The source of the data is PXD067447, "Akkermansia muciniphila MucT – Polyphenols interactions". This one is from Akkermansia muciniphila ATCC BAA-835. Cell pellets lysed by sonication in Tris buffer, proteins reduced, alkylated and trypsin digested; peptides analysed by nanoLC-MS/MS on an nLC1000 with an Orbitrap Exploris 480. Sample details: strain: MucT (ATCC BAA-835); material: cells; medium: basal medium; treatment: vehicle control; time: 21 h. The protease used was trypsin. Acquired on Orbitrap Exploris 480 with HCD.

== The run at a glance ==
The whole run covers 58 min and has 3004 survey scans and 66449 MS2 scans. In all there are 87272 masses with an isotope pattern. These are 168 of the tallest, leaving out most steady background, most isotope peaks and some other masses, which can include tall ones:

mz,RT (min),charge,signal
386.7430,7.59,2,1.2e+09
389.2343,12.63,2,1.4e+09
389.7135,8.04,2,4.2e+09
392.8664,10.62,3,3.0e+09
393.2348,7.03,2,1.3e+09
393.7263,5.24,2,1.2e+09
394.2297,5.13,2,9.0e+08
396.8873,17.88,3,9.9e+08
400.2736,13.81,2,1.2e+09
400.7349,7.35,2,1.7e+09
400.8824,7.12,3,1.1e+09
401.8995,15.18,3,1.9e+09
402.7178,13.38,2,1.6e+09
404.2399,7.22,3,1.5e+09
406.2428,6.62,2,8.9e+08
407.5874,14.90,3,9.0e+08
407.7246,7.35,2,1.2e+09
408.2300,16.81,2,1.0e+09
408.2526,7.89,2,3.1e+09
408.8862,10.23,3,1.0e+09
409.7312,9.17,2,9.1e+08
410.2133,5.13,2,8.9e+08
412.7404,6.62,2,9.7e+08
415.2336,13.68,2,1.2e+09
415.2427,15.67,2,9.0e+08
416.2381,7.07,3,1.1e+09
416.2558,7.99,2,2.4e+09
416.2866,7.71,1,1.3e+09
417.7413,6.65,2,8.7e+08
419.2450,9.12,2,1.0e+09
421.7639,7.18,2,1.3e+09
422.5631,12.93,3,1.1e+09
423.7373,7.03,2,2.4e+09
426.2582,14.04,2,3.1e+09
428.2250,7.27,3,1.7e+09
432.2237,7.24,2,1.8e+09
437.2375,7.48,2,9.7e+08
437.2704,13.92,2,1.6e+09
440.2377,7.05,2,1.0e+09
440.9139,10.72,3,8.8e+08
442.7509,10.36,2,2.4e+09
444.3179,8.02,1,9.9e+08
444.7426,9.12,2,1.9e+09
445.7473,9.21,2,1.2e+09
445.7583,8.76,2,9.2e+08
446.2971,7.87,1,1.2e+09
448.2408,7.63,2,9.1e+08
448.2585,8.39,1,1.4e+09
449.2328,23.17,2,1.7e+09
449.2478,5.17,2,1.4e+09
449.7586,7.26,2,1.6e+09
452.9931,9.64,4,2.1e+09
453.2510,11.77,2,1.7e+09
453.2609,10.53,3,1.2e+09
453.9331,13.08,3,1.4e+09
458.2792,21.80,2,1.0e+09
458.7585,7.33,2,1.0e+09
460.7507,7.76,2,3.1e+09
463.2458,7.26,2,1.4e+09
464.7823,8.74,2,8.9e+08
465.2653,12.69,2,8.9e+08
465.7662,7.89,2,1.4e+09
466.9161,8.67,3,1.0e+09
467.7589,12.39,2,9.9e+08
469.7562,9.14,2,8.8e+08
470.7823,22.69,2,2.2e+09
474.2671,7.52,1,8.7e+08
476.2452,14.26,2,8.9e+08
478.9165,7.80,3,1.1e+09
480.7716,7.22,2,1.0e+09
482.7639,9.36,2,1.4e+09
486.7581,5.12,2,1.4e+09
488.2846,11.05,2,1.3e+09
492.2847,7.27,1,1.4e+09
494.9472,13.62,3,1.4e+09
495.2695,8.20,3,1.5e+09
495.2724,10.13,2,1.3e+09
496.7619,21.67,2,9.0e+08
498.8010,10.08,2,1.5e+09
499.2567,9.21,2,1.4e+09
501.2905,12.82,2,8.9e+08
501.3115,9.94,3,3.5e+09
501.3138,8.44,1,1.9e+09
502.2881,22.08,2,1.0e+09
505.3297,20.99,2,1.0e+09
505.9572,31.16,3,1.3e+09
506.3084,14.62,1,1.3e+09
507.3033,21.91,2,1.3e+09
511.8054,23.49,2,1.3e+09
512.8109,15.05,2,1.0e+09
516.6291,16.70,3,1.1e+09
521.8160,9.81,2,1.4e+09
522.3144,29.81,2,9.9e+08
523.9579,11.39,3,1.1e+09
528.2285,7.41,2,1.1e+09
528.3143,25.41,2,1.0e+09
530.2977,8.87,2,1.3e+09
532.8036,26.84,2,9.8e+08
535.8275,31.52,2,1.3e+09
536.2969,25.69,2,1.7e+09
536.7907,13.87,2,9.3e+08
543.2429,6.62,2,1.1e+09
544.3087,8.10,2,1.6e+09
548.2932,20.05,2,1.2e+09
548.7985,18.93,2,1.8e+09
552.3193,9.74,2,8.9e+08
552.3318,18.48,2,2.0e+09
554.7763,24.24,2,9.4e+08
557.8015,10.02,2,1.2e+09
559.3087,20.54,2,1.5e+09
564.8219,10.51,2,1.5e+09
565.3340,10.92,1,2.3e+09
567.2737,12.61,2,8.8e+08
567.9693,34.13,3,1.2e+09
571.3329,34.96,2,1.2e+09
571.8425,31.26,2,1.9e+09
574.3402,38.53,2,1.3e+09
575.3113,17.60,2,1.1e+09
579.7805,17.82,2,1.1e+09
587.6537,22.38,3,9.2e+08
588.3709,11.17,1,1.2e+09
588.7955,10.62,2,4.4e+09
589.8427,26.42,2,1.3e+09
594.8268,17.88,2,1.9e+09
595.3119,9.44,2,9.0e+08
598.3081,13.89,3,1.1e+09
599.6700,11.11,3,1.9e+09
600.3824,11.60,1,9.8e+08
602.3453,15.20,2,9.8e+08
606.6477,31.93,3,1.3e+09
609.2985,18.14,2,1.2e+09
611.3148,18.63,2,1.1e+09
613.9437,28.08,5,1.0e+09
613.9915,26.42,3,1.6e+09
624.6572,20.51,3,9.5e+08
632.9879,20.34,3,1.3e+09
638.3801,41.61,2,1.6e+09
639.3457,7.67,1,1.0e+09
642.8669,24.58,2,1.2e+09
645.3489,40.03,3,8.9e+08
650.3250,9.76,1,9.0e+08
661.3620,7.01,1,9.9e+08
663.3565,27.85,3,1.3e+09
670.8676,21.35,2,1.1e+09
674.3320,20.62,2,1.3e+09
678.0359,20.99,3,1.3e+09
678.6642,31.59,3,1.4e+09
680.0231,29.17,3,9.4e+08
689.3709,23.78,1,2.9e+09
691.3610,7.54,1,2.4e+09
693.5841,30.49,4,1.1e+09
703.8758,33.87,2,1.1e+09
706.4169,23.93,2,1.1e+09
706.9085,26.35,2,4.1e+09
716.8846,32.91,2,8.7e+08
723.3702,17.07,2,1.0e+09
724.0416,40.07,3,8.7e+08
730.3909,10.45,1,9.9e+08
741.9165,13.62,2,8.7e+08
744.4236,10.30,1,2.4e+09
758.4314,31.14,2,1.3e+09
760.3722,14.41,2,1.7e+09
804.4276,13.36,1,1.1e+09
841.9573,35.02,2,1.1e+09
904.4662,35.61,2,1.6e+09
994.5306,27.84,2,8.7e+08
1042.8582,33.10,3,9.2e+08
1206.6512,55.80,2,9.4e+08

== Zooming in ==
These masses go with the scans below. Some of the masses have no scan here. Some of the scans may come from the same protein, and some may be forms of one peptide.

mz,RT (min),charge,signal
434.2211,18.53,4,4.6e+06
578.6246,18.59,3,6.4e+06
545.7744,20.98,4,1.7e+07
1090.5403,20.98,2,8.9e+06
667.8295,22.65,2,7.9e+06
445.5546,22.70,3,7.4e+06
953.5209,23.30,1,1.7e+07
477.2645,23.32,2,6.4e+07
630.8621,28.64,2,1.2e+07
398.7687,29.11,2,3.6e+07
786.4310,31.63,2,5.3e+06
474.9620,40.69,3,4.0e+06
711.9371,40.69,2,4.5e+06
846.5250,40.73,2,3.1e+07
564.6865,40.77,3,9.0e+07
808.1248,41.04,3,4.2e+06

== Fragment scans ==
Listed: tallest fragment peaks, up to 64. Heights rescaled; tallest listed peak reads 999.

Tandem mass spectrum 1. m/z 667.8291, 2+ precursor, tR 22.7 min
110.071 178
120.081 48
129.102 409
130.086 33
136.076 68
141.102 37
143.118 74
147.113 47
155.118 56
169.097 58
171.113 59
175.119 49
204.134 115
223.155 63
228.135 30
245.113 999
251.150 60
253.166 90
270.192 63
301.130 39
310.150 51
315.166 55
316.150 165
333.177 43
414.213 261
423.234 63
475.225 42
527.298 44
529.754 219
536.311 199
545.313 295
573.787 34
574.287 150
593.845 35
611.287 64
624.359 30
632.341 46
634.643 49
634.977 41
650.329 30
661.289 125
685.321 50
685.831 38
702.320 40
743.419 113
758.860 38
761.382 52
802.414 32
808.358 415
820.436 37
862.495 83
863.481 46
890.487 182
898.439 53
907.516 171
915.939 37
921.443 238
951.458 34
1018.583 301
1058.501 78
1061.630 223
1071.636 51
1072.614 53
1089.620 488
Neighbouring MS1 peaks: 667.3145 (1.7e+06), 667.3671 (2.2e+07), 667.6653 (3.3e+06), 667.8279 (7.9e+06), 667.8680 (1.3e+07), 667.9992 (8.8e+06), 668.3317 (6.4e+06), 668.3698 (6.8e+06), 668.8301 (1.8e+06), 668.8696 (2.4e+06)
Putative peptide: IYHIFGEGGGER (0.99)
From: Iron-sulfur cluster carrier protein (Amuc_2037, B2UP76)
Explained peaks:
110.071 178 imm(H)
120.081 48 imm(F)
129.102 409 ?
130.086 33 ?
136.076 68 imm(Y)
141.102 37 ?
143.118 74 ?
147.113 47 ?
155.118 56 ?
169.097 58 ?
171.113 59 ?
175.119 49 y1
204.134 115 ?
223.155 63 ?
228.135 30 ?
245.113 999 ?
251.150 60 ?
253.166 90 ?
270.192 63 ?
301.130 39 ?
310.150 51 ?
315.166 55 ?
316.150 165 ?
333.177 43 ?
414.213 261 b3
423.234 63 ?
475.225 42 y5
527.298 44 b4
529.754 219 y10²⁺
536.311 199 ?
545.313 295 ?
573.787 34 ?
574.287 150 ?
593.845 35 ?
611.287 64 y11²⁺
624.359 30 ?
632.341 46 ?
634.643 49 ?
634.977 41 ?
650.329 30 ?
661.289 125 y7
685.321 50 ?
685.831 38 ?
702.320 40 ?
743.419 113 ?
758.860 38 ?
761.382 52 ?
802.414 32 ?
808.358 415 y8
820.436 37 ?
862.495 83 ?
863.481 46 ?
890.487 182 ?
898.439 53 ?
907.516 171 ?
915.939 37 ?
921.443 238 y9
951.458 34 ?
1018.583 301 ?
1058.501 78 y10
1061.630 223 ?
1071.636 51 ?
1072.614 53 ?
1089.620 488 ?
Further peaks fit a co-eluting peptide: VAGEKLGNGNYHEWIEGK [z=3] - 147.113 (y1), 171.113 (b2), 204.134 (y2), 228.135 (b3), 333.177 (y3), 632.341 (y5), 761.382 (y6), 898.439 (y7)

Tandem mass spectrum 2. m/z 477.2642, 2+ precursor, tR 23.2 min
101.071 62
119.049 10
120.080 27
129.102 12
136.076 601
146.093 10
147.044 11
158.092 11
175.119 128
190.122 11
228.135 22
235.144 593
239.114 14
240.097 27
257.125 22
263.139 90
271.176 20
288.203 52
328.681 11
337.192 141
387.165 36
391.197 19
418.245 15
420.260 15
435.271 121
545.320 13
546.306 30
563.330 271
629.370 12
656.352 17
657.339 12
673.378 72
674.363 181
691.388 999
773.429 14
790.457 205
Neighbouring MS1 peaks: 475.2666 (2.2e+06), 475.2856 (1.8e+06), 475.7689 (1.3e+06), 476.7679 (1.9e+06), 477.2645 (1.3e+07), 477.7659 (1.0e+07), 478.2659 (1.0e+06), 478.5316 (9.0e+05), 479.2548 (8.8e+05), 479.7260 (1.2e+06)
Putative peptide: YVQQFLR (0.99)
From: Iron-sulfur cluster carrier protein (Amuc_2037, B2UP76)
Explained peaks:
101.071 62 imm(Q)
119.049 10 ?
120.080 27 imm(F)
129.102 12 ?
136.076 601 imm(Y)
146.093 10 ?
147.044 11 ?
158.092 11 y1-NH3
175.119 128 y1
190.122 11 ?
228.135 22 VQ internal
235.144 593 a2
239.114 14 ?
240.097 27 ?
257.125 22 QQ internal
263.139 90 b2
271.176 20 y2-NH3
288.203 52 y2
328.681 11 ?
337.192 141 ?
387.165 36 ?
391.197 19 b3
418.245 15 y3-NH3
420.260 15 ?
435.271 121 y3
545.320 13 y4-H2O
546.306 30 y4-NH3
563.330 271 y4
629.370 12 ?
656.352 17 ?
657.339 12 ?
673.378 72 ?
674.363 181 y5-NH3
691.388 999 y5
773.429 14 y6-NH3
790.457 205 y6

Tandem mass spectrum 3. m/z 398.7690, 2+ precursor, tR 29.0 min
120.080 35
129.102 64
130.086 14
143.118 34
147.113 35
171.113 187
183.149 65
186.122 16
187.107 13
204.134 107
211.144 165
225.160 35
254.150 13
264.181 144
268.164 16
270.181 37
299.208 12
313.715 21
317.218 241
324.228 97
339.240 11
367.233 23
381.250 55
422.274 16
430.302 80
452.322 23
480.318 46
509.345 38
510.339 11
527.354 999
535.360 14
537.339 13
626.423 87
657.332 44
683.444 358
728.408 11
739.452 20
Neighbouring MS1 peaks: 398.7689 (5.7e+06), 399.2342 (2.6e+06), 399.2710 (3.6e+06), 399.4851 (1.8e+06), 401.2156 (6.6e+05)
Putative peptide: LGVPLLGK (0.99)
From: Iron-sulfur cluster carrier protein (Amuc_2037, B2UP76)
Explained peaks:
120.080 35 ?
129.102 64 y1-H2O
130.086 14 y1-NH3
143.118 34 a2
147.113 35 y1
171.113 187 b2
183.149 65 PL-CO internal
186.122 16 y2-H2O
187.107 13 y2-NH3
204.134 107 y2
211.144 165 PL internal
225.160 35 ?
254.150 13 GVP internal
264.181 144 y5²⁺
268.164 16 ?
270.181 37 b3
299.208 12 y3-H2O
313.715 21 y6²⁺
317.218 241 y3
324.228 97 PLL internal
339.240 11 a4
367.233 23 b4
381.250 55 PLLG internal
422.274 16 ?
430.302 80 y4
452.322 23 a5
480.318 46 b5
509.345 38 ?
510.339 11 ?
527.354 999 y5
535.360 14 ?
537.339 13 ?
626.423 87 y6
657.332 44 ?
683.444 358 y7
728.408 11 ?
739.452 20 ?

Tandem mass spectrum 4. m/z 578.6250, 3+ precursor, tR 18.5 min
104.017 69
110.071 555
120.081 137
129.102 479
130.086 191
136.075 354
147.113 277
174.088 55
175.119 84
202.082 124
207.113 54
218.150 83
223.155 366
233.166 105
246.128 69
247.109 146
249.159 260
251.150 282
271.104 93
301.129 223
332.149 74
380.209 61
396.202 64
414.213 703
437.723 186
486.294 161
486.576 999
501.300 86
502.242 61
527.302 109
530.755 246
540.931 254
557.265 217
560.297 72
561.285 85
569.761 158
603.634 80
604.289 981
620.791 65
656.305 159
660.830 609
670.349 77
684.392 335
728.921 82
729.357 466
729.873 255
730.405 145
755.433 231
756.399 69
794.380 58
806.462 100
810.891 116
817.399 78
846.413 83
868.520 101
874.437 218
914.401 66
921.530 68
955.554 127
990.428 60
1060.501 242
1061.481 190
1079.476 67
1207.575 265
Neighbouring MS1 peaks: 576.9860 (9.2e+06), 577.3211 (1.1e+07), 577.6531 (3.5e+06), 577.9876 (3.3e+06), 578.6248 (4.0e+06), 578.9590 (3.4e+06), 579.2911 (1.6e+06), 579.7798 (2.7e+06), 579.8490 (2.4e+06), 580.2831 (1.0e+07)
Compared with scan 1, this peptide measures about 399.21 Da heavier. Recurring here: scan 1's b3 and b4. Moved by the same mass, divided by the ion's charge: scan 1's y5 to 874.437 (y9 here), y7 to 1060.501 (y11 here), y8 to 1207.575 (y12 here), y10²⁺ to 729.357 (y14²⁺ here), y11²⁺ to 810.891 (y15²⁺ here).
Putative peptide: IYHIFGEGGGEREAAK (0.99)
From: Iron-sulfur cluster carrier protein (Amuc_2037, B2UP76)
Explained peaks:
104.017 69 ?
110.071 555 imm(H)
120.081 137 imm(F)
129.102 479 y1-H2O
130.086 191 y1-NH3
136.075 354 imm(Y)
147.113 277 y1
174.088 55 ?
175.119 84 ?
202.082 124 ?
207.113 54 ?
218.150 83 y2
223.155 366 HI-CO internal
233.166 105 ?
246.128 69 ?
247.109 146 ?
249.159 260 a2
251.150 282 HI internal
271.104 93 ?
301.129 223 YH internal
332.149 74 ?
380.209 61 ?
396.202 64 b3-H2O
414.213 703 b3
437.723 186 y9²⁺
486.294 161 ?
486.576 999 y14³⁺
501.300 86 ?
502.242 61 y10²⁺
527.302 109 b4
530.755 246 y11²⁺
540.931 254 y15³⁺
557.265 217 ?
560.297 72 ?
561.285 85 YHIF internal
569.761 158 ?
603.634 80 ?
604.289 981 y12²⁺
620.791 65 ?
656.305 159 ?
660.830 609 y13²⁺
670.349 77 ?
684.392 335 ?
728.921 82 ?
729.357 466 y14²⁺
729.873 255 ?
730.405 145 ?
755.433 231 ?
756.399 69 ?
794.380 58 b15²⁺
806.462 100 ?
810.891 116 y15²⁺
817.399 78 ?
846.413 83 ?
868.520 101 ?
874.437 218 y9
914.401 66 ?
921.530 68 ?
955.554 127 ?
990.428 60 ?
1060.501 242 y11
1061.481 190 ?
1079.476 67 ?
1207.575 265 y12

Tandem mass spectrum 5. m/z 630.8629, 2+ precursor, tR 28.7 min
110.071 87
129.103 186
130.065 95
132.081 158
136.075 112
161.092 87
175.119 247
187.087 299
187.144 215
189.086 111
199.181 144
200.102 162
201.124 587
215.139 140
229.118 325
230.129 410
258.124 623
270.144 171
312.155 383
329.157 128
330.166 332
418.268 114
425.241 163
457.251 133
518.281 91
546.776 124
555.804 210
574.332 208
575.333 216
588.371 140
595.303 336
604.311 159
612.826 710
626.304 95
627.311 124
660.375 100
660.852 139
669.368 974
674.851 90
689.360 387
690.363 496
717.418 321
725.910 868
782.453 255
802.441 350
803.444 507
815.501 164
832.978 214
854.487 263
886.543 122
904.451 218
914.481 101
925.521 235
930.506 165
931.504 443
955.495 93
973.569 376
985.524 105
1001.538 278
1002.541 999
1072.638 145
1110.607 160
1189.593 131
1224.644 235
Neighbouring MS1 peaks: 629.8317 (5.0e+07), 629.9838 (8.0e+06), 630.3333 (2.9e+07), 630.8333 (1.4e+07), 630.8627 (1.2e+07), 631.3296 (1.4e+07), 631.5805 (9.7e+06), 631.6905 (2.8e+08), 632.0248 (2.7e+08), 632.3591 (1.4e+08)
Putative peptide: STVSANLAVALSK (0.90)
From: Iron-sulfur cluster carrier protein (Amuc_2037, B2UP76)
Explained peaks:
110.071 87 ?
129.103 186 y1-H2O
130.065 95 ?
132.081 158 ?
136.075 112 ?
161.092 87 a2
175.119 247 ?
187.087 299 ?
187.144 215 ?
189.086 111 b2
199.181 144 ?
200.102 162 ?
201.124 587 ?
215.139 140 ?
229.118 325 ?
230.129 410 ?
258.124 623 ?
270.144 171 b3-H2O
312.155 383 ?
329.157 128 ?
330.166 332 ?
418.268 114 y4
425.241 163 ?
457.251 133 ?
518.281 91 ?
546.776 124 ?
555.804 210 ?
574.332 208 ?
575.333 216 ?
588.371 140 y6
595.303 336 ?
604.311 159 ?
612.826 710 ?
626.304 95 ?
627.311 124 ?
660.375 100 ?
660.852 139 ?
669.368 974 ?
674.851 90 ?
689.360 387 ?
690.363 496 ?
717.418 321 ?
725.910 868 ?
782.453 255 ?
802.441 350 ?
803.444 507 ?
815.501 164 y8
832.978 214 ?
854.487 263 ?
886.543 122 y9
904.451 218 ?
914.481 101 ?
925.521 235 ?
930.506 165 ?
931.504 443 ?
955.495 93 ?
973.569 376 y10
985.524 105 ?
1001.538 278 ?
1002.541 999 ?
1072.638 145 y11
1110.607 160 ?
1189.593 131 ?
1224.644 235 ?
Further peaks fit a co-eluting peptide: AWAQIDTNALR [z=2] - 175.119 (y1), 258.124 (b2), 574.332 (y5), 689.360 (y6), 802.441 (y7), 930.506 (y8), 1001.538 (y9)

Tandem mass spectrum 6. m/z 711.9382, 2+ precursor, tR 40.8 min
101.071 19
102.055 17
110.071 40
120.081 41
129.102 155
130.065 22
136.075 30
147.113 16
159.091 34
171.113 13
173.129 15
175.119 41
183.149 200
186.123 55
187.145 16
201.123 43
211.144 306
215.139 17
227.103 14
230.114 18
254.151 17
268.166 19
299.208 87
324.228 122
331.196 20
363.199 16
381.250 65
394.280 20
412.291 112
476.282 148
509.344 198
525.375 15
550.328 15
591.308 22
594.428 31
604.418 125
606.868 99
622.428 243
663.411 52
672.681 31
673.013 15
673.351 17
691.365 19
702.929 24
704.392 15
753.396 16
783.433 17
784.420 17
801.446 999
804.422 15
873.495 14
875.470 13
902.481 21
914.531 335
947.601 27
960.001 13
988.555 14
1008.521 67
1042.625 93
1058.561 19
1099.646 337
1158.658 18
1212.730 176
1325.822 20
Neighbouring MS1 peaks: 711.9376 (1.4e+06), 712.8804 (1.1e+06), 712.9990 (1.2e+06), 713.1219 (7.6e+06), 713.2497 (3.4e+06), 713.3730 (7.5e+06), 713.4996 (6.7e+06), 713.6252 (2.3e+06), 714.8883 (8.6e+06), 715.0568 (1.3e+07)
Putative peptide: PLLGKIPLDISTR (0.99)
From: Iron-sulfur cluster carrier protein (Amuc_2037, B2UP76)
Explained peaks:
101.071 19 ?
102.055 17 ?
110.071 40 ?
120.081 41 ?
129.102 155 ?
130.065 22 ?
136.075 30 ?
147.113 16 ?
159.091 34 ?
171.113 13 LG internal
173.129 15 IS-CO internal
175.119 41 y1
183.149 200 a2
186.123 55 GK internal
187.145 16 ?
201.123 43 IS internal
211.144 306 b2
215.139 17 ?
227.103 14 ?
230.114 18 ?
254.151 17 ?
268.166 19 ?
299.208 87 LGK internal
324.228 122 b3
331.196 20 ?
363.199 16 y3
381.250 65 b4
394.280 20 ?
412.291 112 LLGK internal
476.282 148 y4
509.344 198 b5
525.375 15 ?
550.328 15 y10²⁺
591.308 22 y5
594.428 31 ?
604.418 125 b6-H2O
606.868 99 y11²⁺
622.428 243 b6
663.411 52 y12²⁺
672.681 31 ?
673.013 15 ?
673.351 17 ?
691.365 19 ?
702.929 24 prec-H2O²⁺
704.392 15 y6
753.396 16 ?
783.433 17 y7-H2O
784.420 17 y7-NH3
801.446 999 y7
804.422 15 ?
873.495 14 ?
875.470 13 ?
902.481 21 ?
914.531 335 y8
947.601 27 ?
960.001 13 ?
988.555 14 ?
1008.521 67 ?
1042.625 93 y9
1058.561 19 ?
1099.646 337 y10
1158.658 18 ?
1212.730 176 y11
1325.822 20 y12

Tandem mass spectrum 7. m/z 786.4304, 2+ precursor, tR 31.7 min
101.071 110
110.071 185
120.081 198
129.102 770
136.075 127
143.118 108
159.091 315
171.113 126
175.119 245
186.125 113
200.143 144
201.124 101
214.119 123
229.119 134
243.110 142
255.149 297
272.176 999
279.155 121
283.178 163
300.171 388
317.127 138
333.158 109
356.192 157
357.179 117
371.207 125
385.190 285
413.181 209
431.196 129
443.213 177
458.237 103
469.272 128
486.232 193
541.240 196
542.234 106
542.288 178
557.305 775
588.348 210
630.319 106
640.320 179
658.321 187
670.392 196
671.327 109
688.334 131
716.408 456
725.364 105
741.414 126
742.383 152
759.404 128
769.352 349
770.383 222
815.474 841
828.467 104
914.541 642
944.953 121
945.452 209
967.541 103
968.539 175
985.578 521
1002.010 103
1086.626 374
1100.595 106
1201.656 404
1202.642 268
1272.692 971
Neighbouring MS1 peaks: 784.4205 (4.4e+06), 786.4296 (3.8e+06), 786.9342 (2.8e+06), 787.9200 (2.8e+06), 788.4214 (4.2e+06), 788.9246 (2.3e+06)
Putative peptide: WLADTAVVQSAAIAR (0.99)
From: Lipoprotein (Amuc_0997, B2UQU0)
Explained peaks:
101.071 110 imm(Q)
110.071 185 ?
120.081 198 ?
129.102 770 ?
136.075 127 ?
143.118 108 AV-CO internal
159.091 315 imm(W)
171.113 126 AV internal
175.119 245 y1
186.125 113 ?
200.143 144 ?
201.124 101 ?
214.119 123 ?
229.119 134 ?
243.110 142 ?
255.149 297 ?
272.176 999 a2
279.155 121 ?
283.178 163 ?
300.171 388 b2
317.127 138 ?
333.158 109 ?
356.192 157 ?
357.179 117 ?
371.207 125 b3
385.190 285 ?
413.181 209 ?
431.196 129 ?
443.213 177 ?
458.237 103 a4
469.272 128 ?
486.232 193 b4
541.240 196 ?
542.234 106 ?
542.288 178 ?
557.305 775 ?
588.348 210 y6
630.319 106 ?
640.320 179 ?
658.321 187 b6
670.392 196 ?
671.327 109 ?
688.334 131 ?
716.408 456 y7
725.364 105 ?
741.414 126 ?
742.383 152 ?
759.404 128 ?
769.352 349 ?
770.383 222 ?
815.474 841 y8
828.467 104 ?
914.541 642 y9
944.953 121 ?
945.452 209 ?
967.541 103 ?
968.539 175 ?
985.578 521 y10
1002.010 103 ?
1086.626 374 y11
1100.595 106 ?
1201.656 404 y12
1202.642 268 ?
1272.692 971 y13

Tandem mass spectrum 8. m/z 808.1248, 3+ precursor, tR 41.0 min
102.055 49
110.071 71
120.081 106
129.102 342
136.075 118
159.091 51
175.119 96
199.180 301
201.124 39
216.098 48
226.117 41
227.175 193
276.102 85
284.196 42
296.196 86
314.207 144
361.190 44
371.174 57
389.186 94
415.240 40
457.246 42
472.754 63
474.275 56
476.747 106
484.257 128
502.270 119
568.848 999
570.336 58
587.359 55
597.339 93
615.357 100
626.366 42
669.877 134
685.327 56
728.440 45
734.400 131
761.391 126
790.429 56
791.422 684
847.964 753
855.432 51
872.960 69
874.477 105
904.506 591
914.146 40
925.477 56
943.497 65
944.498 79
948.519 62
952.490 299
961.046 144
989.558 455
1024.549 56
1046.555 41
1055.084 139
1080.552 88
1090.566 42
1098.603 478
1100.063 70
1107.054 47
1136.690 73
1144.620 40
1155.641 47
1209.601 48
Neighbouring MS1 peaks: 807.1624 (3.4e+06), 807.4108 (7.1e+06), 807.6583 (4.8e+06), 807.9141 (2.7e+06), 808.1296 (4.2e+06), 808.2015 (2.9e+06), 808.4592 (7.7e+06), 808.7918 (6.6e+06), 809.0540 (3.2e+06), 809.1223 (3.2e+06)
Putative peptide: LLSMGLLINESDPVAVRGPLATR (0.99)
From: Iron-sulfur cluster carrier protein (Amuc_2037, B2UP76)
Explained peaks:
102.055 49 imm(E)
110.071 71 ?
120.081 106 ?
129.102 342 ?
136.075 118 ?
159.091 51 ?
175.119 96 y1
199.180 301 a2
201.124 39 LS internal
216.098 48 ?
226.117 41 ?
227.175 193 b2
276.102 85 SMG internal
284.196 42 GLL internal
296.196 86 b3-H2O
314.207 144 b3
361.190 44 ?
371.174 57 ?
389.186 94 LSMG internal
415.240 40 MGLL internal
457.246 42 ?
472.754 63 ?
474.275 56 a5
476.747 106 ?
484.257 128 b5-H2O
502.270 119 b5
568.848 999 y11²⁺
570.336 58 ?
587.359 55 a6
597.339 93 b6-H2O
615.357 100 b6
626.366 42 y12²⁺
669.877 134 y13²⁺
685.327 56 ?
728.440 45 b7
734.400 131 y14²⁺
761.391 126 ?
790.429 56 ?
791.422 684 y15²⁺
847.964 753 y16²⁺
855.432 51 ?
872.960 69 ?
874.477 105 ?
904.506 591 y17²⁺
914.146 40 ?
925.477 56 ?
943.497 65 ?
944.498 79 ?
948.519 62 ?
952.490 299 ?
961.046 144 y18²⁺
989.558 455 y19²⁺
1024.549 56 ?
1046.555 41 ?
1055.084 139 y20²⁺
1080.552 88 ?
1090.566 42 ?
1098.603 478 y21²⁺
1100.063 70 ?
1107.054 47 ?
1136.690 73 y11
1144.620 40 ?
1155.641 47 ?
1209.601 48 ?
Further peaks fit a co-eluting peptide: TAYFNTTTTDVEGAPGLFFESR [z=3] - 685.327 (y5), 855.432 (y7), 952.490 (y8), 1080.552 (y10)

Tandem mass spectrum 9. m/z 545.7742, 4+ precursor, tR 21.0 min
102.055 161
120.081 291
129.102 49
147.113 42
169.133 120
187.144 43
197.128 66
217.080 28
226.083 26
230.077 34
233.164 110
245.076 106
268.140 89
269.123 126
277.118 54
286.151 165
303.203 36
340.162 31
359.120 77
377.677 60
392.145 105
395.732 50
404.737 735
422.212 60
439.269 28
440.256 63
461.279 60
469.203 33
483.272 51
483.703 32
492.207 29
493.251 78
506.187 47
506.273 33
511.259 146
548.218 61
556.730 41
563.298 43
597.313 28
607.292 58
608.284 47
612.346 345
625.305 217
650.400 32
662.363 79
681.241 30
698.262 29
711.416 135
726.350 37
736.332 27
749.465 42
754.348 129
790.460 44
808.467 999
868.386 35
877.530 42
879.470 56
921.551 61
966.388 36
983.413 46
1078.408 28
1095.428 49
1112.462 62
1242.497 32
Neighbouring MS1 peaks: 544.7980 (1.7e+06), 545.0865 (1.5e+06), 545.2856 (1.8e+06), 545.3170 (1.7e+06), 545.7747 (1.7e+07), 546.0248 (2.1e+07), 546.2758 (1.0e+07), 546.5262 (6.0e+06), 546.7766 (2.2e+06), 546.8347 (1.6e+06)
Putative peptide: ERPGANENDEFIPVTAHGVK (0.50); alternatively ERPGANENDEFLPVTAHGVK (0.50)
From: Iron-sulfur cluster carrier protein (Amuc_2037, B2UP76)
Explained peaks (top candidate):
102.055 161 a1
120.081 291 imm(F)
129.102 49 y1-H2O
147.113 42 y1
169.133 120 PV-CO internal
187.144 43 ?
197.128 66 PV internal
217.080 28 DE-CO internal
226.083 26 ?
230.077 34 ND internal
233.164 110 ?
245.076 106 DE internal
268.140 89 b2-H2O
269.123 126 b2-NH3
277.118 54 EF internal
286.151 165 b2
303.203 36 y3
340.162 31 PGAN internal
359.120 77 END internal
377.677 60 b7²⁺
392.145 105 DEF internal
395.732 50 y8-H2O²⁺
404.737 735 y8²⁺
422.212 60 b4-H2O
439.269 28 ?
440.256 63 y4
461.279 60 y9²⁺
469.203 33 PGANE internal
483.272 51 ?
483.703 32 b9-NH3²⁺
492.207 29 b9²⁺
493.251 78 b5-H2O
506.187 47 NDEF internal
506.273 33 PVTAH internal
511.259 146 b5
548.218 61 b10-NH3²⁺
556.730 41 b10²⁺
563.298 43 ?
597.313 28 a6
607.292 58 b6-H2O
608.284 47 b6-NH3
612.346 345 y6
625.305 217 b6
650.400 32 ?
662.363 79 ?
681.241 30 ?
698.262 29 ?
711.416 135 y7
726.350 37 a7
736.332 27 b7-H2O
749.465 42 ?
754.348 129 b7
790.460 44 y8-H2O
808.467 999 y8
868.386 35 b8
877.530 42 ?
879.470 56 ?
921.551 61 y9
966.388 36 b9-NH3
983.413 46 b9
1078.408 28 ?
1095.428 49 b10-NH3
1112.462 62 b10
1242.497 32 b11-NH3

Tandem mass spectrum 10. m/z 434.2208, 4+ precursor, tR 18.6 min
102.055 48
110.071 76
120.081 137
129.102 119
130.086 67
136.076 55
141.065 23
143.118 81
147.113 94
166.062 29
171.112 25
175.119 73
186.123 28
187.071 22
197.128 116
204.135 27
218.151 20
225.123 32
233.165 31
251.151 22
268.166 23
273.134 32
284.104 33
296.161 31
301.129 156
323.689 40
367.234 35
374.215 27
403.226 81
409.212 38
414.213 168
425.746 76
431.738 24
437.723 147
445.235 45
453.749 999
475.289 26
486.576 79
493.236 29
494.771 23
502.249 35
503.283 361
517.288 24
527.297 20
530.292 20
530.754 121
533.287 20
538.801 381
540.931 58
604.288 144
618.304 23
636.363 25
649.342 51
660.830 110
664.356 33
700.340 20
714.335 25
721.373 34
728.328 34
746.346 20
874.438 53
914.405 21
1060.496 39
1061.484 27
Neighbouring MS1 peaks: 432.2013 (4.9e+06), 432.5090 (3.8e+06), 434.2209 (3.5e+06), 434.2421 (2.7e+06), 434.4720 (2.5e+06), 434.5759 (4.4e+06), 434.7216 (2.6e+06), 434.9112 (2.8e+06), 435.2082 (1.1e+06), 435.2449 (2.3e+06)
The same neutral mass as scan 4, at another charge and at about the same time. Recurring here: scan 4's y9²⁺, y10²⁺, y11, y11²⁺, y12²⁺, y13²⁺, y14³⁺ and y15³⁺.
Putative peptide: IYHIFGEGGGEREAAK (0.99)
From: Iron-sulfur cluster carrier protein (Amuc_2037, B2UP76)
Explained peaks:
102.055 48 imm(E)
110.071 76 imm(H)
120.081 137 imm(F)
129.102 119 y1-H2O
130.086 67 y1-NH3
136.076 55 imm(Y)
141.065 23 ?
143.118 81 ?
147.113 94 y1
166.062 29 ?
171.112 25 ?
175.119 73 ?
186.123 28 ?
187.071 22 ?
197.128 116 ?
204.135 27 ?
218.151 20 y2
225.123 32 ?
233.165 31 ?
251.151 22 ?
268.166 23 ?
273.134 32 ?
284.104 33 ?
296.161 31 ?
301.129 156 ?
323.689 40 ?
367.234 35 ?
374.215 27 ?
403.226 81 ?
409.212 38 y8²⁺
414.213 168 b3
425.746 76 ?
431.738 24 ?
437.723 147 y9²⁺
445.235 45 ?
453.749 999 ?
475.289 26 ?
486.576 79 y14³⁺
493.236 29 y10-H2O²⁺
494.771 23 ?
502.249 35 y10²⁺
503.283 361 ?
517.288 24 ?
527.297 20 b4
530.292 20 ?
530.754 121 y11²⁺
533.287 20 ?
538.801 381 ?
540.931 58 y15³⁺
604.288 144 y12²⁺
618.304 23 ?
636.363 25 ?
649.342 51 ?
660.830 110 y13²⁺
664.356 33 ?
700.340 20 ?
714.335 25 b13-H2O²⁺
721.373 34 ?
728.328 34 ?
746.346 20 ?
874.438 53 y9
914.405 21 ?
1060.496 39 y11
1061.484 27 ?

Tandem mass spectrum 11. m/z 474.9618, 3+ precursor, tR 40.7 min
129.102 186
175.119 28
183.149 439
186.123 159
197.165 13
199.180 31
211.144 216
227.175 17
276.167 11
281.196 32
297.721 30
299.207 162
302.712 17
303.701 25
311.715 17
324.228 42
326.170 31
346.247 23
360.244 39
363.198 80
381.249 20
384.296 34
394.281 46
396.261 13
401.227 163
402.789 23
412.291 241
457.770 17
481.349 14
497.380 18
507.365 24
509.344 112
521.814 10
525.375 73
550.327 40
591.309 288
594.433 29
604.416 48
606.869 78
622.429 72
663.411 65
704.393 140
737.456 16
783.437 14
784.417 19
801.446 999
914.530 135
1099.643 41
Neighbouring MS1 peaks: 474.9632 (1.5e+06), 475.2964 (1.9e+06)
The same neutral mass as scan 6, in a different charge state and at about the same time. Shared peaks include that scan's y5, y6, y7, y8, y10, y10²⁺, y11²⁺ and y12²⁺.
Putative peptide: PLLGKIPLDISTR (0.99)
From: Iron-sulfur cluster carrier protein (Amuc_2037, B2UP76)
Explained peaks:
129.102 186 ?
175.119 28 y1
183.149 439 a2
186.123 159 GK internal
197.165 13 ?
199.180 31 LL-CO internal
211.144 216 b2
227.175 17 LL internal
276.167 11 y2
281.196 32 ?
297.721 30 ?
299.207 162 LGK internal
302.712 17 b6-H2O²⁺
303.701 25 ?
311.715 17 b6²⁺
324.228 42 b3
326.170 31 PLD internal
346.247 23 ?
360.244 39 b7²⁺
363.198 80 y3
381.249 20 b4
384.296 34 ?
394.281 46 ?
396.261 13 GKIP internal
401.227 163 y7²⁺
402.789 23 ?
412.291 241 LLGK internal
457.770 17 y8²⁺
481.349 14 a5
497.380 18 ?
507.365 24 ?
509.344 112 b5
521.814 10 y9²⁺
525.375 73 ?
550.327 40 y10²⁺
591.309 288 y5
594.433 29 a6
604.416 48 b6-H2O
606.869 78 y11²⁺
622.429 72 b6
663.411 65 y12²⁺
704.393 140 y6
737.456 16 ?
783.437 14 y7-H2O
784.417 19 y7-NH3
801.446 999 y7
914.530 135 y8
1099.643 41 y10

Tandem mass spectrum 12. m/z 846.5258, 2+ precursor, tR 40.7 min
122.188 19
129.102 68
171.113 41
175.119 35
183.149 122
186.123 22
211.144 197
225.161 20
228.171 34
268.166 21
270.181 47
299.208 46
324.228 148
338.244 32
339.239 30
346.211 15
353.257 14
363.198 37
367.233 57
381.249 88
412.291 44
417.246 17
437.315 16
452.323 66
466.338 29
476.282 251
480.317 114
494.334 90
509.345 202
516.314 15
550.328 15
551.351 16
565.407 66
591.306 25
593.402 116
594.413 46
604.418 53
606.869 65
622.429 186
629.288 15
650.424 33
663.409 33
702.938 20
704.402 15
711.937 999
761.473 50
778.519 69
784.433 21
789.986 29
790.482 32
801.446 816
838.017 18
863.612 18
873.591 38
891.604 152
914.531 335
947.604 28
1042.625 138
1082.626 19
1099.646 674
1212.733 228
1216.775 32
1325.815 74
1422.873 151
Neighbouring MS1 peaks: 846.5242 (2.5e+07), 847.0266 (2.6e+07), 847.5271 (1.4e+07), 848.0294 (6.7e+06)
Against scan 11, this peptide measures about 269.17 Da heavier. The peaks in common include scan 11's y3, y5, y7, y8, y10, y10²⁺, y11²⁺ and y12²⁺. Moved by the same mass: that scan's b2 to 480.317 (b5 here), b3 to 593.402 (b6 here), b4 to 650.424 (b7 here), b5 to 778.519 (b8 here), b6 to 891.604 (b9 here).
Putative peptide: LGVPLLGKIPLDISTR (0.99)
From: Iron-sulfur cluster carrier protein (Amuc_2037, B2UP76)
Explained peaks:
122.188 19 ?
129.102 68 ?
171.113 41 b2
175.119 35 y1
183.149 122 PL-CO internal
186.123 22 GK internal
211.144 197 PL internal
225.161 20 ?
228.171 34 ?
268.166 21 ?
270.181 47 b3
299.208 46 LGK internal
324.228 148 PLL internal
338.244 32 ?
339.239 30 a4
346.211 15 ?
353.257 14 ?
363.198 37 y3
367.233 57 b4
381.249 88 b8-NH3²⁺
412.291 44 LLGK internal
417.246 17 ?
437.315 16 ?
452.323 66 a5
466.338 29 ?
476.282 251 y4
480.317 114 b5
494.334 90 ?
509.345 202 PLLGK internal
516.314 15 ?
550.328 15 y10²⁺
551.351 16 ?
565.407 66 a6
591.306 25 y5
593.402 116 b6
594.413 46 ?
604.418 53 ?
606.869 65 y11²⁺
622.429 186 a7
629.288 15 ?
650.424 33 b7
663.409 33 y12²⁺
702.938 20 y13-H2O²⁺
704.402 15 ?
711.937 999 y13²⁺
761.473 50 y14²⁺
778.519 69 b8
784.433 21 ?
789.986 29 y15²⁺
790.482 32 y15²⁺ M+1
801.446 816 y7
838.017 18 prec-NH3²⁺
863.612 18 a9
873.591 38 b9-H2O
891.604 152 b9
914.531 335 y8
947.604 28 ?
1042.625 138 y9
1082.626 19 y10-NH3
1099.646 674 y10
1212.733 228 y11
1216.775 32 b12
1325.815 74 y12
1422.873 151 y13

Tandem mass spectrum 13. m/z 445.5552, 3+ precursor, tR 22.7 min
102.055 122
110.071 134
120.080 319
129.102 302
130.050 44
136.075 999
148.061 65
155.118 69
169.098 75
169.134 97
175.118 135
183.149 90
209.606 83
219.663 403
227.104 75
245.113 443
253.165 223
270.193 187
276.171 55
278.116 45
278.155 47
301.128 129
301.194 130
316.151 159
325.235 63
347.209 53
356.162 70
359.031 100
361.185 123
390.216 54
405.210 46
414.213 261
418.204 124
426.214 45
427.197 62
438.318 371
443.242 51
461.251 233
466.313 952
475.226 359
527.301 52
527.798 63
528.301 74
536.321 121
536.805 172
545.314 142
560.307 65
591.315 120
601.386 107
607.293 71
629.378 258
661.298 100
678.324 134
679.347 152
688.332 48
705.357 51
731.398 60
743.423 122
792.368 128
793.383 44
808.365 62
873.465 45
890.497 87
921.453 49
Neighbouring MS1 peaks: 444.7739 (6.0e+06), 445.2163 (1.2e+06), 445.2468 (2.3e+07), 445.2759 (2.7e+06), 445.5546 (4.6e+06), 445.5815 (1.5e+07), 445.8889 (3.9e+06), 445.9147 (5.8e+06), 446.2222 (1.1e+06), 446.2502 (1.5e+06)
Same neutral mass as scan 1, at another charge and at about the same time. Recurring here: that scan's b3, b4, y1, y5, y7, y8 and y9.
Putative peptide: IYHIFGEGGGER (0.99)
From: Iron-sulfur cluster carrier protein (Amuc_2037, B2UP76)
Explained peaks:
102.055 122 imm(E)
110.071 134 imm(H)
120.080 319 imm(F)
129.102 302 ?
130.050 44 ?
136.075 999 imm(Y)
148.061 65 ?
155.118 69 ?
169.098 75 ?
169.134 97 ?
175.118 135 y1
183.149 90 ?
209.606 83 y4²⁺
219.663 403 ?
227.104 75 ?
245.113 443 ?
253.165 223 ?
270.193 187 ?
276.171 55 ?
278.116 45 ?
278.155 47 ?
301.128 129 ?
301.194 130 ?
316.151 159 ?
325.235 63 ?
347.209 53 ?
356.162 70 ?
359.031 100 ?
361.185 123 y3
390.216 54 ?
405.210 46 ?
414.213 261 b3
418.204 124 y4
426.214 45 ?
427.197 62 ?
438.318 371 ?
443.242 51 ?
461.251 233 ?
466.313 952 ?
475.226 359 y5
527.301 52 b4
527.798 63 ?
528.301 74 ?
536.321 121 ?
536.805 172 ?
545.314 142 ?
560.307 65 ?
591.315 120 ?
601.386 107 ?
607.293 71 ?
629.378 258 ?
661.298 100 y7
678.324 134 ?
679.347 152 ?
688.332 48 ?
705.357 51 ?
731.398 60 b6
743.423 122 ?
792.368 128 ?
793.383 44 ?
808.365 62 y8
873.465 45 ?
890.497 87 ?
921.453 49 y9
Further peaks fit a co-eluting peptide: IRPVYNFKAPE [z=3] - 148.061 (y1), 245.113 (y2), 270.193 (b2), 316.151 (y3), 466.313 (b4), 591.315 (y5), 629.378 (b5), 705.357 (y6), 743.423 (b6), 890.497 (b7)

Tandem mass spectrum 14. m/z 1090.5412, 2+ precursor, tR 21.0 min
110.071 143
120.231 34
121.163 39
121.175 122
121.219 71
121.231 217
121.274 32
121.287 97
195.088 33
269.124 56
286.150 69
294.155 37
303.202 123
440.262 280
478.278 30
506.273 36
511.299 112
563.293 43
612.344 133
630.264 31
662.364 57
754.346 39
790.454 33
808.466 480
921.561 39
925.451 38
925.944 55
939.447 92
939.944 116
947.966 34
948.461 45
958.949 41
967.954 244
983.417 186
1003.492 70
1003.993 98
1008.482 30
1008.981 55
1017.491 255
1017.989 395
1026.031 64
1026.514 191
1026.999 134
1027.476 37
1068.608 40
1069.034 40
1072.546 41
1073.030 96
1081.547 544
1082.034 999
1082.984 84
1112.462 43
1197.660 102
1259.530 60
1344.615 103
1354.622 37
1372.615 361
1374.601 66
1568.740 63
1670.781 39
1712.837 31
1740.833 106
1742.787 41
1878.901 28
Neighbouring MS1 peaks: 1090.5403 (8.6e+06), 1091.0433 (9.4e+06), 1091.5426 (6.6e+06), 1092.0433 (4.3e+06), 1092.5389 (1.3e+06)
Putative peptide: ERPGANENDEFIPVTAHGVK (0.50); alternatively ERPGANENDEFLPVTAHGVK (0.50)
From: Iron-sulfur cluster carrier protein (Amuc_2037, B2UP76)
Explained peaks (top candidate):
110.071 143 imm(H)
120.231 34 ?
121.163 39 ?
121.175 122 ?
121.219 71 ?
121.231 217 ?
121.274 32 ?
121.287 97 ?
195.088 33 HG internal
269.124 56 b2-NH3
286.150 69 b2
294.155 37 HGV internal
303.202 123 y3
440.262 280 y4
478.278 30 ?
506.273 36 PVTAH internal
511.299 112 y5
563.293 43 PVTAHG internal
612.344 133 y6
630.264 31 b11²⁺
662.364 57 ?
754.346 39 b7
790.454 33 y8-H2O
808.466 480 y8
921.561 39 y9
925.451 38 ?
925.944 55 ?
939.447 92 b17²⁺
939.944 116 b17²⁺ M+1
947.966 34 y18²⁺
948.461 45 y18²⁺ M+1
958.949 41 b18-H2O²⁺
967.954 244 b18²⁺
983.417 186 b9
1003.492 70 ?
1003.993 98 ?
1008.482 30 b19-H2O²⁺
1008.981 55 b19-NH3²⁺
1017.491 255 b19²⁺
1017.989 395 b19²⁺ M+1
1026.031 64 y19²⁺
1026.514 191 ?
1026.999 134 ?
1027.476 37 ?
1068.608 40 y10
1069.034 40 ?
1072.546 41 ?
1073.030 96 ?
1081.547 544 prec-H2O²⁺
1082.034 999 prec-NH3²⁺
1082.984 84 ?
1112.462 43 b10
1197.660 102 y11
1259.530 60 b11
1344.615 103 a12
1354.622 37 b12-H2O
1372.615 361 b12
1374.601 66 ?
1568.740 63 b14
1670.781 39 ?
1712.837 31 ?
1740.833 106 b16
1742.787 41 ?
1878.901 28 ?

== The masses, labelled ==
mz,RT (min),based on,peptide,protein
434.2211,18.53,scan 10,IYHIFGEGGGEREAAK,Iron-sulfur cluster carrier protein (B2UP76)
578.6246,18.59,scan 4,IYHIFGEGGGEREAAK,Iron-sulfur cluster carrier protein (B2UP76)
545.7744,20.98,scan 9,ERPGANENDEFIPVTAHGVK (I or L uncertain),Iron-sulfur cluster carrier protein (B2UP76)
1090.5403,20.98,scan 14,ERPGANENDEFIPVTAHGVK (I or L uncertain),Iron-sulfur cluster carrier protein (B2UP76)
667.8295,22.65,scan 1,IYHIFGEGGGER,Iron-sulfur cluster carrier protein (B2UP76)
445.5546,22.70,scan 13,IYHIFGEGGGER,Iron-sulfur cluster carrier protein (B2UP76)
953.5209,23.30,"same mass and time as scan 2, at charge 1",YVQQFLR,Iron-sulfur cluster carrier protein (B2UP76)
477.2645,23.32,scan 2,YVQQFLR,Iron-sulfur cluster carrier protein (B2UP76)
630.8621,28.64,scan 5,STVSANLAVALSK,Iron-sulfur cluster carrier protein (B2UP76)
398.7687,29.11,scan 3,LGVPLLGK,Iron-sulfur cluster carrier protein (B2UP76)
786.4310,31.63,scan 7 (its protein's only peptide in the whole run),WLADTAVVQSAAIAR,Lipoprotein (B2UQU0) (rests on one peptide)
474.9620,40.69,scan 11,PLLGKIPLDISTR,Iron-sulfur cluster carrier protein (B2UP76)
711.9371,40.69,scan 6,PLLGKIPLDISTR,Iron-sulfur cluster carrier protein (B2UP76)
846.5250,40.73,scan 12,LGVPLLGKIPLDISTR,Iron-sulfur cluster carrier protein (B2UP76)
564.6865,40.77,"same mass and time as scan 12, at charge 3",LGVPLLGKIPLDISTR,Iron-sulfur cluster carrier protein (B2UP76)
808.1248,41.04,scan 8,LLSMGLLINESDPVAVRGPLATR,Iron-sulfur cluster carrier protein (B2UP76)

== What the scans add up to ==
- Scans 1, 2, 3, 4, 5, 6, 8, 9, 10, 11, 12, 13 and 14: 9 peptides of Iron-sulfur cluster carrier protein (Amuc_2037, B2UP76). These scans cover residues 124-136, 161-210 and 290-321 of its 358 residues.